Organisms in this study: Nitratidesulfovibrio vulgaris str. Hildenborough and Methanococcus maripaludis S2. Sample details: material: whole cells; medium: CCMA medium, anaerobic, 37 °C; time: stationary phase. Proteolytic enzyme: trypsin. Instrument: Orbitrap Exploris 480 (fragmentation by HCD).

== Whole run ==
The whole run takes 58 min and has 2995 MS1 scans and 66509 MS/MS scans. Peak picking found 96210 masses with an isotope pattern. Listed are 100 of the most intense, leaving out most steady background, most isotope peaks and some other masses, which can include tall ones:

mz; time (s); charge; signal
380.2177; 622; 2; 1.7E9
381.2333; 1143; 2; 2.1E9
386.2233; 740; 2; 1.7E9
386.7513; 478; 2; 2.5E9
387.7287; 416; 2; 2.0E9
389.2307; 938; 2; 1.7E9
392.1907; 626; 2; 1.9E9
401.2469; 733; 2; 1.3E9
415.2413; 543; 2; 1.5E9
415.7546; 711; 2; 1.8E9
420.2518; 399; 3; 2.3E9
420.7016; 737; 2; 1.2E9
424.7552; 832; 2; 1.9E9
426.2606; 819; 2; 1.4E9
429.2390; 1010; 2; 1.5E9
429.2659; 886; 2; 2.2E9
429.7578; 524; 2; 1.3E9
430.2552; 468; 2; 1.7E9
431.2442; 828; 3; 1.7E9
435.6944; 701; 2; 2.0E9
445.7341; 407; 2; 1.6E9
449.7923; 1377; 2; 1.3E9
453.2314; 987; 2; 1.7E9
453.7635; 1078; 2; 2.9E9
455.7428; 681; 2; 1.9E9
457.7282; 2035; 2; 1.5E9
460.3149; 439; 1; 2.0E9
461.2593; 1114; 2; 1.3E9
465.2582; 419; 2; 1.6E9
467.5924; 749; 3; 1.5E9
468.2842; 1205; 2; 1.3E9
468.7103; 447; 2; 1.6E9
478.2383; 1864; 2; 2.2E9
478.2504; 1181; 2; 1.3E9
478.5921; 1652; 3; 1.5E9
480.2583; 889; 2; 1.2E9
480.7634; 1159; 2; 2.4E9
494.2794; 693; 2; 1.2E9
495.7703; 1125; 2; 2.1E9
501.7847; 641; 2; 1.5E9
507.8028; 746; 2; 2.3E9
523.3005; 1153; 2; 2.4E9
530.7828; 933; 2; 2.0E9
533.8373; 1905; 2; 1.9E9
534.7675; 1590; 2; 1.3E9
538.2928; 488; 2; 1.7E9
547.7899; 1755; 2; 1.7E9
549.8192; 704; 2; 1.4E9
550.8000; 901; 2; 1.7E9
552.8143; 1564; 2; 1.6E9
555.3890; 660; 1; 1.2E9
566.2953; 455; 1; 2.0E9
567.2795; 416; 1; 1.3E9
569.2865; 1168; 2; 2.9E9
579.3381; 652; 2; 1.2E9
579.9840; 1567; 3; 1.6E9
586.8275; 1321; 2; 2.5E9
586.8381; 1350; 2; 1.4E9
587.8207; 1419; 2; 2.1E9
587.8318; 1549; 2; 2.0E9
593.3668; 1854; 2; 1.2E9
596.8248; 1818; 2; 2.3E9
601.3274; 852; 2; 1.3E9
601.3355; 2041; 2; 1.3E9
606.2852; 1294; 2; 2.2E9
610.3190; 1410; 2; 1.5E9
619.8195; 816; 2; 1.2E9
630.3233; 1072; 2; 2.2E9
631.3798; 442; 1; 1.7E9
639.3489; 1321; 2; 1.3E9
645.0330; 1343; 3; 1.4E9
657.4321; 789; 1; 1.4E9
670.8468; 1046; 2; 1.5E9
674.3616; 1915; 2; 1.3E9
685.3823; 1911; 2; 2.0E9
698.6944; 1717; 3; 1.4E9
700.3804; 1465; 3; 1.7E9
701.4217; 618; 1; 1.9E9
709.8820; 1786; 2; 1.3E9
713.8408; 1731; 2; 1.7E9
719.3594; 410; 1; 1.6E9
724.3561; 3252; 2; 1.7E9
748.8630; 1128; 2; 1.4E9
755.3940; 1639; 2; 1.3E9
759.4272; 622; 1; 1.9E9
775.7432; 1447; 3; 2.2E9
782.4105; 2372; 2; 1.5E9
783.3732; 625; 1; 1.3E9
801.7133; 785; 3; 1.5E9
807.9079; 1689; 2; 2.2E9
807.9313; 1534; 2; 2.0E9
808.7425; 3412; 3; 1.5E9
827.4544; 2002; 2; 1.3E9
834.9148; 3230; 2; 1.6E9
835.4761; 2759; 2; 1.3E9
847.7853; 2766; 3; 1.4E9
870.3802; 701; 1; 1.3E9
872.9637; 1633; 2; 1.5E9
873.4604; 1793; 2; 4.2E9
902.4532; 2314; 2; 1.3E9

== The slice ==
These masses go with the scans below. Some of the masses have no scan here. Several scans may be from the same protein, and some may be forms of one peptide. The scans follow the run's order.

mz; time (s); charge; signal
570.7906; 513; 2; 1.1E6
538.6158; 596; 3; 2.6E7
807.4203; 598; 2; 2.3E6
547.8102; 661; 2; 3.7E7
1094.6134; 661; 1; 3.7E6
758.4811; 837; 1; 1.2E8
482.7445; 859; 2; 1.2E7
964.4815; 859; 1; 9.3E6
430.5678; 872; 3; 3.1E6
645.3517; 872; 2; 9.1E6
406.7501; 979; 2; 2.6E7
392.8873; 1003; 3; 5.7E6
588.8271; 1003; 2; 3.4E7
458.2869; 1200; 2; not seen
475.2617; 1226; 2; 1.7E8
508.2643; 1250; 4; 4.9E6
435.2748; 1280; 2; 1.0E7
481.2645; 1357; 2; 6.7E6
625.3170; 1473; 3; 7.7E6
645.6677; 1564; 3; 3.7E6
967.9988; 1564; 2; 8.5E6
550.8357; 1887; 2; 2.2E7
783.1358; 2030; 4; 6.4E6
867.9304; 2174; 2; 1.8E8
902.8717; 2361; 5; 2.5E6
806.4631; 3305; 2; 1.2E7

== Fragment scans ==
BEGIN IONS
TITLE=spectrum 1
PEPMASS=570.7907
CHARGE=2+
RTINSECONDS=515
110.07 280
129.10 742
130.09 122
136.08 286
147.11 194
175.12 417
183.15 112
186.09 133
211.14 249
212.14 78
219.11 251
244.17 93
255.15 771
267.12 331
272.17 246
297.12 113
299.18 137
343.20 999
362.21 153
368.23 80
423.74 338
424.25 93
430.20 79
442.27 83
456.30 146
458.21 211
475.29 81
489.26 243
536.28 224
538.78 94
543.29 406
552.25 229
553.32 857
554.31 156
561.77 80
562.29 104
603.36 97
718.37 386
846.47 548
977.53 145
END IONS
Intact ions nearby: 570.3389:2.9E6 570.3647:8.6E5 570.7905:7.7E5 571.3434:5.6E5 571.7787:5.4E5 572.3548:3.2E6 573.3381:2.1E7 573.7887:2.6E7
Fragment ions: 129.10 = y1-H2O, 130.09 = y1-NH3, 136.08 = imm(Y), 147.11 = y1, 267.12 = a2, 362.21 = y3, 423.74 = y7²⁺, 475.29 = y4, 489.26 = y8²⁺, 562.29 = prec-NH3²⁺, 603.36 = y5, 718.37 = y6, 846.47 = y7, 977.53 = y8
Leading candidate: YMKDQISQK
Est. probability: 99%
From: Replicative DNA helicase Mcm (HNP85_000730, A0A7J9NUB6, Methanococcus maripaludis)

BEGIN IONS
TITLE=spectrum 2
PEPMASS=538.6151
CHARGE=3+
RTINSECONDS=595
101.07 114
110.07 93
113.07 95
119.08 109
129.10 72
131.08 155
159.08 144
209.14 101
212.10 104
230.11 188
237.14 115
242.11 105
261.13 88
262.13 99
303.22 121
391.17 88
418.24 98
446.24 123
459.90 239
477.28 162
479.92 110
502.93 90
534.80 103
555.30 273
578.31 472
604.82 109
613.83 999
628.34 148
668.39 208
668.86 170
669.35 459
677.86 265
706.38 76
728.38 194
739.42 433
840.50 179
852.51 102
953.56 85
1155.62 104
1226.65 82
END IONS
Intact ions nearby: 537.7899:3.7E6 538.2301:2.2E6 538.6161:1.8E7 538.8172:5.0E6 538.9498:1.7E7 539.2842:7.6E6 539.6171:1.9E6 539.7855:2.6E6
Fragment ions: 101.07 = imm(Q), 110.07 = imm(H), 129.10 = y1-H2O, 131.08 = a2, 159.08 = b2, 212.10 = TQ-H2O internal, 230.11 = TQ internal, 242.11 = b3-H2O, 303.22 = y2, 418.24 = y3, 477.28 = y8²⁺, 534.80 = y9²⁺, 555.30 = y4, 578.31 = y10²⁺, 604.82 = y11-H2O²⁺, 613.83 = y11²⁺, 668.39 = y5, 668.86 = y12-H2O²⁺, 669.35 = y12-NH3²⁺, 677.86 = y12²⁺, 728.38 = y13²⁺, 739.42 = y6, 852.51 = y7, 953.56 = y8, 1155.62 = y10, 1226.65 = y11
Leading candidate: ASTQASDTIALHDRK
Est. probability: 99%
From: Acetyl-CoA C-acetyltransferase (MMP1212, Q6LXY2, Methanococcus maripaludis)

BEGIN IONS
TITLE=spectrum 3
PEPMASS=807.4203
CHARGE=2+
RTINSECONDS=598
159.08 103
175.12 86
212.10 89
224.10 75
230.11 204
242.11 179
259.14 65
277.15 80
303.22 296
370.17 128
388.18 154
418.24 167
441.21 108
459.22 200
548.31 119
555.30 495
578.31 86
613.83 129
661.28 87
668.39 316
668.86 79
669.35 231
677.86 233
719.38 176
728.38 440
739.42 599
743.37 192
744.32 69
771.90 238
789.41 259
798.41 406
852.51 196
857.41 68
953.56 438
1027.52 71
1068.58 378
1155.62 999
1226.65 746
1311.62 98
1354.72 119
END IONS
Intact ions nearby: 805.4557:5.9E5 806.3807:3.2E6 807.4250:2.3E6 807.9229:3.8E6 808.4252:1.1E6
The same neutral mass as scan 2, in a different charge state and at about the same time. The peaks in common include that scan's y7, y8, y10, y10²⁺, y11, y11²⁺, y12²⁺ and y13²⁺.
Fragment ions: 159.08 = b2, 212.10 = TQ-H2O internal, 230.11 = TQ internal, 242.11 = b3-H2O, 303.22 = y2, 370.17 = b4-H2O, 388.18 = b4, 418.24 = y3, 441.21 = b5-H2O, 459.22 = b5, 555.30 = y4, 578.31 = y10²⁺, 613.83 = y11²⁺, 661.28 = b7, 668.39 = y5, 668.86 = y12-H2O²⁺, 669.35 = y12-NH3²⁺, 677.86 = y12²⁺, 719.38 = y13-H2O²⁺, 728.38 = y13²⁺, 739.42 = y6, 744.32 = b8-H2O, 771.90 = y14²⁺, 798.41 = prec-H2O²⁺, 852.51 = y7, 857.41 = b9-H2O, 953.56 = y8, 1068.58 = y9, 1155.62 = y10, 1226.65 = y11, 1311.62 = b13, 1354.72 = y12
Leading candidate: ASTQASDTIALHDRK
Est. probability: 99%
From: Acetyl-CoA C-acetyltransferase (MMP1212, Q6LXY2, Methanococcus maripaludis)

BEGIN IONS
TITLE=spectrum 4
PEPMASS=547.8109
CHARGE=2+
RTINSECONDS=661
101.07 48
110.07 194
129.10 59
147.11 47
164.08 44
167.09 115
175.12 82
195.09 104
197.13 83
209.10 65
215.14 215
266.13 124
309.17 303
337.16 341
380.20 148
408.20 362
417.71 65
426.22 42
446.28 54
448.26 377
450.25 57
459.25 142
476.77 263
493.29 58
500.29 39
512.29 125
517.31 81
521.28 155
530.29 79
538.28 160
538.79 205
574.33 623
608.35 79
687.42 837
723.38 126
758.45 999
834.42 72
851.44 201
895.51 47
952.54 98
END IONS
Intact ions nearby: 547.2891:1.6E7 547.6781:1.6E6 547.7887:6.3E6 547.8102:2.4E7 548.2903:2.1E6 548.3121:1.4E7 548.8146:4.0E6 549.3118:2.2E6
Fragment ions: 110.07 = imm(H), 167.09 = GH-CO internal, 175.12 = y1, 195.09 = GH internal, 209.10 = HA internal, 266.13 = AGH internal, 309.17 = a4, 337.16 = b4, 380.20 = a5, 408.20 = b5, 446.28 = y4, 448.26 = y9²⁺, 476.77 = y10²⁺, 493.29 = a6, 500.29 = y5-NH3, 512.29 = y11²⁺, 517.31 = y5, 521.28 = b6, 574.33 = y6, 687.42 = y7, 758.45 = y8, 895.51 = y9, 952.54 = y10
Leading candidate: AAGHALGATGIR
Est. probability: 99%
From: Acetyl-CoA C-acetyltransferase (MMP1212, Q6LXY2, Methanococcus maripaludis)

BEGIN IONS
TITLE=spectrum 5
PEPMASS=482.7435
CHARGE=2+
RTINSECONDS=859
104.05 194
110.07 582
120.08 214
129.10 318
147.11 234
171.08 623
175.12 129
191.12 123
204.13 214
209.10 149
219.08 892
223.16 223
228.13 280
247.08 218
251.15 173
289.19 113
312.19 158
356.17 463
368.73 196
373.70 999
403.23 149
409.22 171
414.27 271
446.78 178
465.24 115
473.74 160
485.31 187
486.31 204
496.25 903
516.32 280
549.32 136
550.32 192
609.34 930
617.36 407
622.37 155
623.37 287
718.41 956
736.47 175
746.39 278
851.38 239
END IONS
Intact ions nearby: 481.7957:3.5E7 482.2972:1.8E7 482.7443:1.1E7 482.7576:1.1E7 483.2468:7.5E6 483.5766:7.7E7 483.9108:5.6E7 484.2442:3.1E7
Fragment ions: 104.05 = imm(M), 129.10 = y1-H2O, 147.11 = y1, 219.08 = a2, 247.08 = b2, 289.19 = y3, 403.23 = y4, 473.74 = prec-H2O²⁺, 516.32 = y5, 617.36 = y6, 718.41 = y7
Leading candidate: DMTTLNAAK
Est. probability: 99%
From: Acetyl-CoA C-acetyltransferase (MMP1212, Q6LXY2, Methanococcus maripaludis)
Probably mixed in: AGVLHAPLGK/2 at m/z 481.80, with 204.13 = y2, 228.13 = b3, 414.27 = y4, 485.31 = y5, 622.37 = y6

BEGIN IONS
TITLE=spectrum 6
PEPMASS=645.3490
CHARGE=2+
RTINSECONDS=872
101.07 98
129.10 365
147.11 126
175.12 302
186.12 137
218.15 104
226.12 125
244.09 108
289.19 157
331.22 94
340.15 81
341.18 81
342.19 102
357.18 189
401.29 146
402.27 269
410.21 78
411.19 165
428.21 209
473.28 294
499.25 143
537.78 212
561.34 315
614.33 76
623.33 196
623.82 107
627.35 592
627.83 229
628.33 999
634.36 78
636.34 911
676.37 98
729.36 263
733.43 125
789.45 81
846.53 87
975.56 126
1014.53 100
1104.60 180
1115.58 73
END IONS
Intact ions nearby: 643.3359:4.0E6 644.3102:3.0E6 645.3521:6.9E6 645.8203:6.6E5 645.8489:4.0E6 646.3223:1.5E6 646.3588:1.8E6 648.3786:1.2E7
Fragment ions: 101.07 = a1, 175.12 = y1, 473.28 = y8²⁺, 499.25 = b9-NH3²⁺, 561.34 = y5, 614.33 = b5, 636.34 = prec-H2O²⁺, 676.37 = y6, 729.36 = b6, 789.45 = y7, 1014.53 = b9, 1115.58 = b10
Leading candidate: QTDRLDTLATR
Est. probability: 99%
From: Heme exporter protein C (ccmC, Q72D82, Nitratidesulfovibrio vulgaris)

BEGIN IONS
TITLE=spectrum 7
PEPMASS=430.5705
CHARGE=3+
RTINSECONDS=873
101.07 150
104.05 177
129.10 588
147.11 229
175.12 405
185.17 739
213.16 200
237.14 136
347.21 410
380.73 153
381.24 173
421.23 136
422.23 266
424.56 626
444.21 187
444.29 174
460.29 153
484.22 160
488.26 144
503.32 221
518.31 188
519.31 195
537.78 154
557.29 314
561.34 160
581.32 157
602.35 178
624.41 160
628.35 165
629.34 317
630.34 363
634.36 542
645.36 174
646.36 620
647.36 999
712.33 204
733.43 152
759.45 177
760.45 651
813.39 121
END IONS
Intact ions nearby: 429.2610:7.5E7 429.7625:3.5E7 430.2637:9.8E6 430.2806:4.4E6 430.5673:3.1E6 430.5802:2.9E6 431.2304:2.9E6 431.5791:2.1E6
Fragment ions: 101.07 = a1, 175.12 = y1, 347.21 = y3, 424.56 = prec-H2O³⁺, 460.29 = y4, 484.22 = b4-NH3, 561.34 = y5, 581.32 = y10²⁺, 712.33 = b6-NH3
Leading candidate: QTDRLDTLATR
Est. probability: 99%
From: Heme exporter protein C (ccmC, Q72D82, Nitratidesulfovibrio vulgaris)

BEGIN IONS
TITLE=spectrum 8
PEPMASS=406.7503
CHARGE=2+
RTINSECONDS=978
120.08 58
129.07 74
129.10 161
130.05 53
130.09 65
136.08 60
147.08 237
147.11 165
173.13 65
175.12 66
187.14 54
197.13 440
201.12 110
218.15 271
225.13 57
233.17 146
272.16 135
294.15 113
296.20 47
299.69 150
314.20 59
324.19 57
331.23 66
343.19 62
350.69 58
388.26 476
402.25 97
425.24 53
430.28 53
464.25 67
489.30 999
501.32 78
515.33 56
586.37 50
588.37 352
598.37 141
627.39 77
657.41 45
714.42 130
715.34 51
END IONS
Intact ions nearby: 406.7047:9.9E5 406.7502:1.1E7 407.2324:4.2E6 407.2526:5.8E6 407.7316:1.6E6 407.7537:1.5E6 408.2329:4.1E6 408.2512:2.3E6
Fragment ions: no assignments
Leading candidate: unidentified

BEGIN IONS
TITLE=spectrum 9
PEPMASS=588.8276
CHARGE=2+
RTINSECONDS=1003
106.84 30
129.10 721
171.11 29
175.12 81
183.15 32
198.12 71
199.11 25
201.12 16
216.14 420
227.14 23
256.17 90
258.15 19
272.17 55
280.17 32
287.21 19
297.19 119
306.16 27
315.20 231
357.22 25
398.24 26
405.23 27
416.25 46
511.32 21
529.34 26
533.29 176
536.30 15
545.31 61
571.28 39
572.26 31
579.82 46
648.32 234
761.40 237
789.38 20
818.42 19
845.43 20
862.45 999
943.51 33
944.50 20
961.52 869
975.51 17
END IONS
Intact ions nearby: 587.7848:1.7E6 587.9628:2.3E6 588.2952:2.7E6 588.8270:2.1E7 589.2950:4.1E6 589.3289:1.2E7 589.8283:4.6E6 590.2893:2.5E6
Fragment ions: 175.12 = y1, 198.12 = b2-H2O, 199.11 = b2-NH3, 201.12 = VT internal, 216.14 = b2, 256.17 = b5-H2O²⁺, 287.21 = a3, 297.19 = b3-H2O, 306.16 = y2, 315.20 = b3, 398.24 = b4-H2O, 405.23 = y3, 416.25 = b4, 511.32 = b5-H2O, 529.34 = b5, 533.29 = y4, 536.30 = y9-H2O²⁺, 545.31 = y9²⁺, 579.82 = prec-H2O²⁺, 648.32 = y5, 761.40 = y6, 862.45 = y7, 943.51 = y8-H2O, 944.50 = y8-NH3, 961.52 = y8
Leading candidate: SKVTIDQVMR
Est. probability: 99%
From: Acetyl-CoA C-acetyltransferase (MMP1212, Q6LXY2, Methanococcus maripaludis)

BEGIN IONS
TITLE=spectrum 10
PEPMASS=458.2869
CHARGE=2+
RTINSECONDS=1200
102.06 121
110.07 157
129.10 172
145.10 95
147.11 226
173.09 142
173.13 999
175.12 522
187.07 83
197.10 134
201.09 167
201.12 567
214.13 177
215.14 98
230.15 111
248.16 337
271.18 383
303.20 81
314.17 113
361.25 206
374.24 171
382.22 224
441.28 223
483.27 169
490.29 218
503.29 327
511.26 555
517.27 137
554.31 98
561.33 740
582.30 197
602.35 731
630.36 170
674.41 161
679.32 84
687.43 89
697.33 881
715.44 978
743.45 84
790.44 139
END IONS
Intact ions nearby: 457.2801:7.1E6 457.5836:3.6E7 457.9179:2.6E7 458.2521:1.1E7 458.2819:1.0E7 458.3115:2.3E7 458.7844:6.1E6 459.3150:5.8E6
Fragment ions: 102.06 = imm(E), 129.10 = y1-H2O, 147.11 = y1, 173.13 = a2, 201.12 = b2, 303.20 = y3, 374.24 = y4, 503.29 = y5, 602.35 = y6, 715.44 = y7
Leading candidate: SLIVEAGVK
Est. probability: 90%
From: Acetyl-CoA C-acetyltransferase (MMP1212, Q6LXY2, Methanococcus maripaludis)
Probably mixed in: GRPAEADIAELTK/3 at m/z 457.58, with 214.13 = b2, 248.16 = y2, 361.25 = y3, 382.22 = b4, 490.29 = y4, 511.26 = b5, 561.33 = y5, 582.30 = b6, 674.41 = y6, 697.33 = b7

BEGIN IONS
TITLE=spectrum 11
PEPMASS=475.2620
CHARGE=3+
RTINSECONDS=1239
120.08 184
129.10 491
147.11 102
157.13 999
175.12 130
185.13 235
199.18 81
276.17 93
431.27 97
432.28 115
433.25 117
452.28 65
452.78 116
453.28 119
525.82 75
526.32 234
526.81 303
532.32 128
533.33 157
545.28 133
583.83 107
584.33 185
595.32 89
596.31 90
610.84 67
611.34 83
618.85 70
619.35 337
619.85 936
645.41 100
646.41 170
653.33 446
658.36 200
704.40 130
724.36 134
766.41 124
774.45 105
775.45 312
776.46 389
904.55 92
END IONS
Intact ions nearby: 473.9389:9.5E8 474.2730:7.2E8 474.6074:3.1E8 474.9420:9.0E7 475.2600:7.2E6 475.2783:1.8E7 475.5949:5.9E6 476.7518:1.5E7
Fragment ions: 129.10 = y1-H2O, 147.11 = y1, 433.25 = y4, 545.28 = b5, 596.31 = y5, 653.33 = y6, 658.36 = b6, 766.41 = y7
Leading candidate: MKDVAIIGYGQTK
Est. probability: 90%
From: Acetyl-CoA C-acetyltransferase (MMP1212, Q6LXY2, Methanococcus maripaludis)
Probably mixed in: AIADFKELTAGKR/3 at m/z 473.94, with 175.12 = y1, 185.13 = b2, 431.27 = y4, 532.32 = y5, 645.41 = y6, 774.45 = y7

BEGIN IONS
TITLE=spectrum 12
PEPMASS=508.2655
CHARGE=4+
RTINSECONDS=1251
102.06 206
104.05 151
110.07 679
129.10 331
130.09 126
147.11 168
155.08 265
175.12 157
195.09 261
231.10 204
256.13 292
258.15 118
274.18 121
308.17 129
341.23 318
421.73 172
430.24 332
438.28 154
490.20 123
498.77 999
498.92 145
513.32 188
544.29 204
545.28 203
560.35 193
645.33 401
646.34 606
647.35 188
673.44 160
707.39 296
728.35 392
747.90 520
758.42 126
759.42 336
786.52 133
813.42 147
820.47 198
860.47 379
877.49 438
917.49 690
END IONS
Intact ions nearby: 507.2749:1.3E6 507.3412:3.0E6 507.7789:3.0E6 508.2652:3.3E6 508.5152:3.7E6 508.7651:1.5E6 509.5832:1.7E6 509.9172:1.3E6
Fragment ions: 102.06 = imm(E), 104.05 = imm(M), 110.07 = imm(H), 129.10 = y1-H2O, 130.09 = y1-NH3, 147.11 = y1, 258.15 = y2-H2O, 341.23 = b3, 438.28 = b4, 728.35 = y12²⁺, 747.90 = b13²⁺, 813.42 = b14²⁺
Leading candidate: RAIPHAFRPTFAEMEEK
Est. probability: 90%
From: Chemotaxis protein MotA (motA-3, Q728J5, Nitratidesulfovibrio vulgaris)
Probably mixed in: HGIFTLNGR/2 at m/z 507.78, with 175.12 = y1, 195.09 = b2, 308.17 = b3, 707.39 = y6, 820.47 = y7, 877.49 = y8

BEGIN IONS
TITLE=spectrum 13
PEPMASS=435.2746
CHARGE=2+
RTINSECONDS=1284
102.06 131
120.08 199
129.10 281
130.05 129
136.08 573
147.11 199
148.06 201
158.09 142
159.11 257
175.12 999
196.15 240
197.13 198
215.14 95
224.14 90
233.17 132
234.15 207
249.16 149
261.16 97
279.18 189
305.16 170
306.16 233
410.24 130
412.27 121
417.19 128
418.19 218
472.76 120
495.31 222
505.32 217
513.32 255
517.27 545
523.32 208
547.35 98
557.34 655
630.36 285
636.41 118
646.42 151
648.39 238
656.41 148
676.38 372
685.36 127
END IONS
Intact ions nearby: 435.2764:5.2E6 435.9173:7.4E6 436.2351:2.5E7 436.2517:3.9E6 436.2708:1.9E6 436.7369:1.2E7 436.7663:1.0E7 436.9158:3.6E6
Fragment ions: no assignments
Leading candidate: no peptide assigned
A peptide near this m/z would explain some peaks: RALATYLVNER/3 at m/z 435.92, with 175.12 = y1, 412.27 = b4, 513.32 = b5, 517.27 = y4, 630.36 = y5, 676.38 = b6

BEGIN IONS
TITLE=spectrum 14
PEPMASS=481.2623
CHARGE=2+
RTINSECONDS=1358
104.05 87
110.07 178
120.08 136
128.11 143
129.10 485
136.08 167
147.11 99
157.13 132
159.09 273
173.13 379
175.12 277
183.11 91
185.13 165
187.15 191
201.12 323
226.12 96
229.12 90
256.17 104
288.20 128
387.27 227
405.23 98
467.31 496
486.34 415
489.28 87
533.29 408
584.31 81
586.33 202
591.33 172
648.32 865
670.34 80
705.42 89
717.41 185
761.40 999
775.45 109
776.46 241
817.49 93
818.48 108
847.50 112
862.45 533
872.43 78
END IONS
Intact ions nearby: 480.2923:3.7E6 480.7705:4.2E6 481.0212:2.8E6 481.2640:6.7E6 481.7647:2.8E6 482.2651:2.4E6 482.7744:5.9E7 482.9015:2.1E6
Relative to scan 9, the neutral mass is about 215.13 Da lighter. Recurring here: that scan's y1, y3, y4, y5, y6 and y7. Moved by the same mass: that scan's b4 to 201.12 (b2 here).
Fragment ions: 104.05 = imm(M), 173.13 = a2, 175.12 = y1, 183.11 = b2-H2O, 201.12 = b2, 229.12 = ID internal, 405.23 = y3, 533.29 = y4, 648.32 = y5, 761.40 = y6, 862.45 = y7
Leading candidate: VTIDQVMR
Est. probability: 99%
From: Acetyl-CoA C-acetyltransferase (MMP1212, Q6LXY2, Methanococcus maripaludis)

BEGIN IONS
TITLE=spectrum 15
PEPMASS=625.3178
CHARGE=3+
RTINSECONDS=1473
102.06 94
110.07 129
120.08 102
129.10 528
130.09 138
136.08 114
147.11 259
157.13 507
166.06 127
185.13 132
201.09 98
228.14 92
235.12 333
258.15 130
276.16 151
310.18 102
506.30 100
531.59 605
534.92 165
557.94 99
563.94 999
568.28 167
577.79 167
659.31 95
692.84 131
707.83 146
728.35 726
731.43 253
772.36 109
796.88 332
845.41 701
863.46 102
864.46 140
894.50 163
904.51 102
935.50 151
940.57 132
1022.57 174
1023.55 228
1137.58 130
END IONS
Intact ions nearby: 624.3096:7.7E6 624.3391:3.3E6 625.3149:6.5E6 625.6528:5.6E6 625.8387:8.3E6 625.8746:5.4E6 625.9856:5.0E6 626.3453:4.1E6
Relative to scan 12, this peptide measures about 156.10 Da lighter. The peaks in common include scan 12's y1 and y12²⁺. Shifted by that mass: that scan's b3 to 185.13 (b2 here).
Fragment ions: 102.06 = imm(E), 110.07 = imm(H), 120.08 = imm(F), 129.10 = y1-H2O, 130.09 = y1-NH3, 147.11 = y1, 157.13 = a2, 185.13 = b2, 258.15 = y2-H2O, 276.16 = y2, 531.59 = y13³⁺, 563.94 = y14³⁺, 692.84 = y11²⁺, 728.35 = y12²⁺, 796.88 = y13²⁺, 845.41 = y14²⁺
Leading candidate: AIPHAFRPTFAEMEEK
Est. probability: 90%
From: Chemotaxis protein MotA (motA-3, Q728J5, Nitratidesulfovibrio vulgaris)
Probably mixed in: INEYTQIELK/2 at m/z 625.84, with 228.14 = b2, 731.43 = y6, 894.50 = y7, 1023.55 = y8, 1137.58 = y9

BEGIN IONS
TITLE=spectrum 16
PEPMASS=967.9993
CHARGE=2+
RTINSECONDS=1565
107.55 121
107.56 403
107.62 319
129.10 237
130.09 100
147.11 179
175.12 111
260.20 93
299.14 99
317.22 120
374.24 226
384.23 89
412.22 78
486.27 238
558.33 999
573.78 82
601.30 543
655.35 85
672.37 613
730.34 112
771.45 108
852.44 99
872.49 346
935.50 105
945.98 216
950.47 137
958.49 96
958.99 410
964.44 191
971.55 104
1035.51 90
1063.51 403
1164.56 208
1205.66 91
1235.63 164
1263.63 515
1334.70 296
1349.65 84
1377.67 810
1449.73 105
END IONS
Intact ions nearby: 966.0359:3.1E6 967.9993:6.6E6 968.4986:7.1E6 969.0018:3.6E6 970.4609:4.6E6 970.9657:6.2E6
Fragment ions: 129.10 = y1-H2O, 130.09 = y1-NH3, 147.11 = y1, 260.20 = y2, 299.14 = NPS internal, 317.22 = y3, 374.24 = y4, 412.22 = TVNP internal, 486.27 = b4, 558.33 = y6, 573.78 = b10-H2O²⁺, 601.30 = b5, 655.35 = y7-NH3, 672.37 = y7, 730.34 = b6, 771.45 = y8, 872.49 = y9, 958.99 = prec-H2O²⁺, 964.44 = b8, 971.55 = y10, 1035.51 = a9, 1063.51 = b9, 1164.56 = b10, 1205.66 = y12, 1235.63 = a11, 1263.63 = b11, 1334.70 = y13, 1377.67 = b12, 1449.73 = y14
Leading candidate: TRIDDESFVTVNPSGGLK
Est. probability: 99%
From: Acetyl-CoA C-acetyltransferase (MMP1212, Q6LXY2, Methanococcus maripaludis)

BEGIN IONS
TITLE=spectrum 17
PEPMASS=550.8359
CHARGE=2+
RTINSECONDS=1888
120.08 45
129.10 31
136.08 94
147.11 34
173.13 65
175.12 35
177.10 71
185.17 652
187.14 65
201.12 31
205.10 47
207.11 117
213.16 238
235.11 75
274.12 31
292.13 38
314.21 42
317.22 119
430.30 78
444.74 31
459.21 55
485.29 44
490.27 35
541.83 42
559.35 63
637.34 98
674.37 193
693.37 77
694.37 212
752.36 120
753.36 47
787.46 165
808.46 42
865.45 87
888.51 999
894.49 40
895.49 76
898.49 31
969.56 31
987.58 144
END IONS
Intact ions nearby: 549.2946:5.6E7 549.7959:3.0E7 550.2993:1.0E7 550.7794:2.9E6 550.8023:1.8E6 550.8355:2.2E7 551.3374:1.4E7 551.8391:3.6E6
Fragment ions: 129.10 = y1-H2O, 147.11 = y1, 173.13 = VT-CO internal, 185.17 = a2, 201.12 = VT internal, 213.16 = b2, 314.21 = b3, 317.22 = y3, 430.30 = y4, 459.21 = TLDE internal, 485.29 = y9-H2O²⁺, 541.83 = prec-H2O²⁺, 559.35 = y5, 674.37 = y6, 787.46 = y7, 888.51 = y8, 969.56 = y9-H2O, 987.58 = y9
Leading candidate: IVTLDEIGLK
Est. probability: 99%
From: DNA-directed RNA polymerase subunit Rpo12 (rpo12, Q6M0M2, Methanococcus maripaludis)

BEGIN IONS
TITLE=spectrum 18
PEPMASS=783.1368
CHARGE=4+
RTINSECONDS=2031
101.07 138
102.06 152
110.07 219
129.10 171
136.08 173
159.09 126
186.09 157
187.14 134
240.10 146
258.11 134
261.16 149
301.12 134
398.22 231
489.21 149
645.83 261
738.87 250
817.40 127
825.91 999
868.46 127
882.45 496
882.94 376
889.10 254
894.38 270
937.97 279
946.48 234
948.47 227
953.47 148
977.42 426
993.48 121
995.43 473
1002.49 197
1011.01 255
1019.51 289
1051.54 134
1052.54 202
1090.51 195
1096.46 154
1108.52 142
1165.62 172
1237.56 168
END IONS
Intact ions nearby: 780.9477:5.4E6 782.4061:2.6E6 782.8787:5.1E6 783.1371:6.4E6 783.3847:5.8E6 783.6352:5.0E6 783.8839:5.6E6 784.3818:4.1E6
Fragment ions: 101.07 = imm(Q), 102.06 = imm(E), 110.07 = imm(H), 129.10 = y1-H2O, 136.08 = imm(Y), 159.09 = imm(W), 186.09 = NA internal, 240.10 = EQ-H2O internal, 258.11 = EQ internal, 261.16 = y2, 398.22 = y3, 489.21 = b8-H2O²⁺, 645.83 = y12²⁺, 738.87 = y13²⁺, 817.40 = y15-NH3²⁺, 825.91 = y15²⁺, 882.45 = y16²⁺, 894.38 = b7, 937.97 = y17-NH3²⁺, 946.48 = y17²⁺, 948.47 = y8, 977.42 = b8-H2O, 995.43 = b8, 1011.01 = y18²⁺, 1019.51 = y9, 1090.51 = b9-H2O, 1108.52 = b9, 1237.56 = b10
Leading candidate: YMHEYGLTIEQLSSWSAIAHENAVHNK as its M+1 isotope
Est. probability: 90%
From: Acetyl-CoA C-acetyltransferase (MMP1212, Q6LXY2, Methanococcus maripaludis)

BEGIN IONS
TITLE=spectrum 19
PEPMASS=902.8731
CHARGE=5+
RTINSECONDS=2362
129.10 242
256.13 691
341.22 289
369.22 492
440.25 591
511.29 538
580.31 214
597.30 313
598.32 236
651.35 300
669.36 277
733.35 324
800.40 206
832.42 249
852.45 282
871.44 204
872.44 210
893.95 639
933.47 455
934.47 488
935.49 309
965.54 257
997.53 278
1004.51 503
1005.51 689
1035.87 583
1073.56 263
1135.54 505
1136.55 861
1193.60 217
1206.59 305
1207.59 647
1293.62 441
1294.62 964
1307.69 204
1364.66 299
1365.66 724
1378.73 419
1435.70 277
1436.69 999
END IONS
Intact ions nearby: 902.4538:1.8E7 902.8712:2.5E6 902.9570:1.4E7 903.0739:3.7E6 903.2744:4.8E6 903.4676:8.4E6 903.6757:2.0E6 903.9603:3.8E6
Fragment ions: no assignments
Leading candidate: no confident match
A peptide near this m/z would explain some peaks: SPAIAASAMATVDELSGGR/2 at m/z 902.45, with 256.13 = b3, 369.22 = b4, 440.25 = b5, 511.29 = b6, 598.32 = b7, 669.36 = b8, 733.35 = y7, 800.40 = b9, 871.44 = b10, 933.47 = y9, 1004.51 = y10, 1135.54 = y11

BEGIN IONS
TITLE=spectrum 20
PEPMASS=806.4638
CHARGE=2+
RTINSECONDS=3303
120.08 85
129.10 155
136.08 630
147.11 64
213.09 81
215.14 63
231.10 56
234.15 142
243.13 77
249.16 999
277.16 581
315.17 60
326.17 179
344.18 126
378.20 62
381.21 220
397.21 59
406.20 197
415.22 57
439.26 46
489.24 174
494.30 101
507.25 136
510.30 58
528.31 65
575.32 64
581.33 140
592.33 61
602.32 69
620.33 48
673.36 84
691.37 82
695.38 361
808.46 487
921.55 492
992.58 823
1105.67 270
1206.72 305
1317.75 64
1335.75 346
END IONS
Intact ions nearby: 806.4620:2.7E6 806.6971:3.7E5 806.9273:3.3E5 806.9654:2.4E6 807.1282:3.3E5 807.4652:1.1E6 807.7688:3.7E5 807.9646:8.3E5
Fragment ions: 120.08 = imm(F), 129.10 = y1-H2O, 136.08 = imm(Y), 147.11 = y1, 213.09 = ET-H2O internal, 215.14 = TL internal, 231.10 = ET internal, 234.15 = y2, 243.13 = LE internal, 249.16 = a2, 277.16 = b2, 315.17 = LNS internal, 326.17 = LET-H2O internal, 344.18 = LET internal, 378.20 = a3, 381.21 = y3, 406.20 = b3, 415.22 = ETLA internal, 489.24 = b4-H2O, 494.30 = y4, 507.25 = b4, 581.33 = y5, 592.33 = a5, 602.32 = b5-H2O, 620.33 = b5, 673.36 = b6-H2O, 691.37 = b6, 695.38 = y6, 808.46 = y7, 921.55 = y8, 992.58 = y9, 1105.67 = y10, 1206.72 = y11, 1317.75 = y12-H2O, 1335.75 = y12
Leading candidate: YLETLALLNSLFSK
Est. probability: 90%
From: Chemotaxis protein MotA (motA-3, Q728J5, Nitratidesulfovibrio vulgaris)

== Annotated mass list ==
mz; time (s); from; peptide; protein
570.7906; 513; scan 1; YMKDQISQK; Replicative DNA helicase Mcm (A0A7J9NUB6)
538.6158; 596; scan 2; ASTQASDTIALHDRK; Acetyl-CoA C-acetyltransferase (Q6LXY2)
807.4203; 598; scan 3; ASTQASDTIALHDRK; Acetyl-CoA C-acetyltransferase (Q6LXY2)
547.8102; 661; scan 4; AAGHALGATGIR; Acetyl-CoA C-acetyltransferase (Q6LXY2)
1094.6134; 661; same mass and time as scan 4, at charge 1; AAGHALGATGIR; Acetyl-CoA C-acetyltransferase (Q6LXY2)
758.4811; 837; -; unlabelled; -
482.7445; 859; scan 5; DMTTLNAAK; Acetyl-CoA C-acetyltransferase (Q6LXY2)
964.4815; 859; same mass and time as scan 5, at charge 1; DMTTLNAAK; Acetyl-CoA C-acetyltransferase (Q6LXY2)
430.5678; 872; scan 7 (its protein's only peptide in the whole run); QTDRLDTLATR; ccmC (rests on one peptide)
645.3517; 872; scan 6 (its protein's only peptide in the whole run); QTDRLDTLATR; ccmC (rests on one peptide)
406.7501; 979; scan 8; unlabelled; -
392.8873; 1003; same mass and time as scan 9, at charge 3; SKVTIDQVMR; Acetyl-CoA C-acetyltransferase (Q6LXY2)
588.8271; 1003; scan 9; SKVTIDQVMR; Acetyl-CoA C-acetyltransferase (Q6LXY2)
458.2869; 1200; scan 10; SLIVEAGVK; Acetyl-CoA C-acetyltransferase (Q6LXY2)
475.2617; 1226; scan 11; MKDVAIIGYGQTK; Acetyl-CoA C-acetyltransferase (Q6LXY2)
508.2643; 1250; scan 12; RAIPHAFRPTFAEMEEK; motA-3
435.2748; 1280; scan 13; unlabelled; -
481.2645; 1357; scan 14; VTIDQVMR; Acetyl-CoA C-acetyltransferase (Q6LXY2)
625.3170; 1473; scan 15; AIPHAFRPTFAEMEEK; motA-3
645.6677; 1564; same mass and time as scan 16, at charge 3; TRIDDESFVTVNPSGGLK; Acetyl-CoA C-acetyltransferase (Q6LXY2)
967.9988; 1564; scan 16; TRIDDESFVTVNPSGGLK; Acetyl-CoA C-acetyltransferase (Q6LXY2)
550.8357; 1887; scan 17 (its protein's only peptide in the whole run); IVTLDEIGLK; rpo12 (rests on one peptide)
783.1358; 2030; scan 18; YMHEYGLTIEQLSSWSAIAHENAVHNK as its M+1 isotope; Acetyl-CoA C-acetyltransferase (Q6LXY2)
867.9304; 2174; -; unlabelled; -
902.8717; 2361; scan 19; unlabelled; -
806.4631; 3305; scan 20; YLETLALLNSLFSK; motA-3

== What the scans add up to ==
- Scans 2, 3, 4, 5, 9, 10, 11, 14, 16 and 18: 9 peptides of Acetyl-CoA C-acetyltransferase (MMP1212, Q6LXY2, Methanococcus maripaludis). These scans cover residues 1-13, 24-32, 152-178, 184-193, 238-261 and 315-344 of its 392 residues.
- Scans 12, 15 and 20: 3 peptides of Chemotaxis protein MotA (motA-3, Q728J5, Nitratidesulfovibrio vulgaris). These scans cover residues 75-88 and 262-278 of its 281 residues.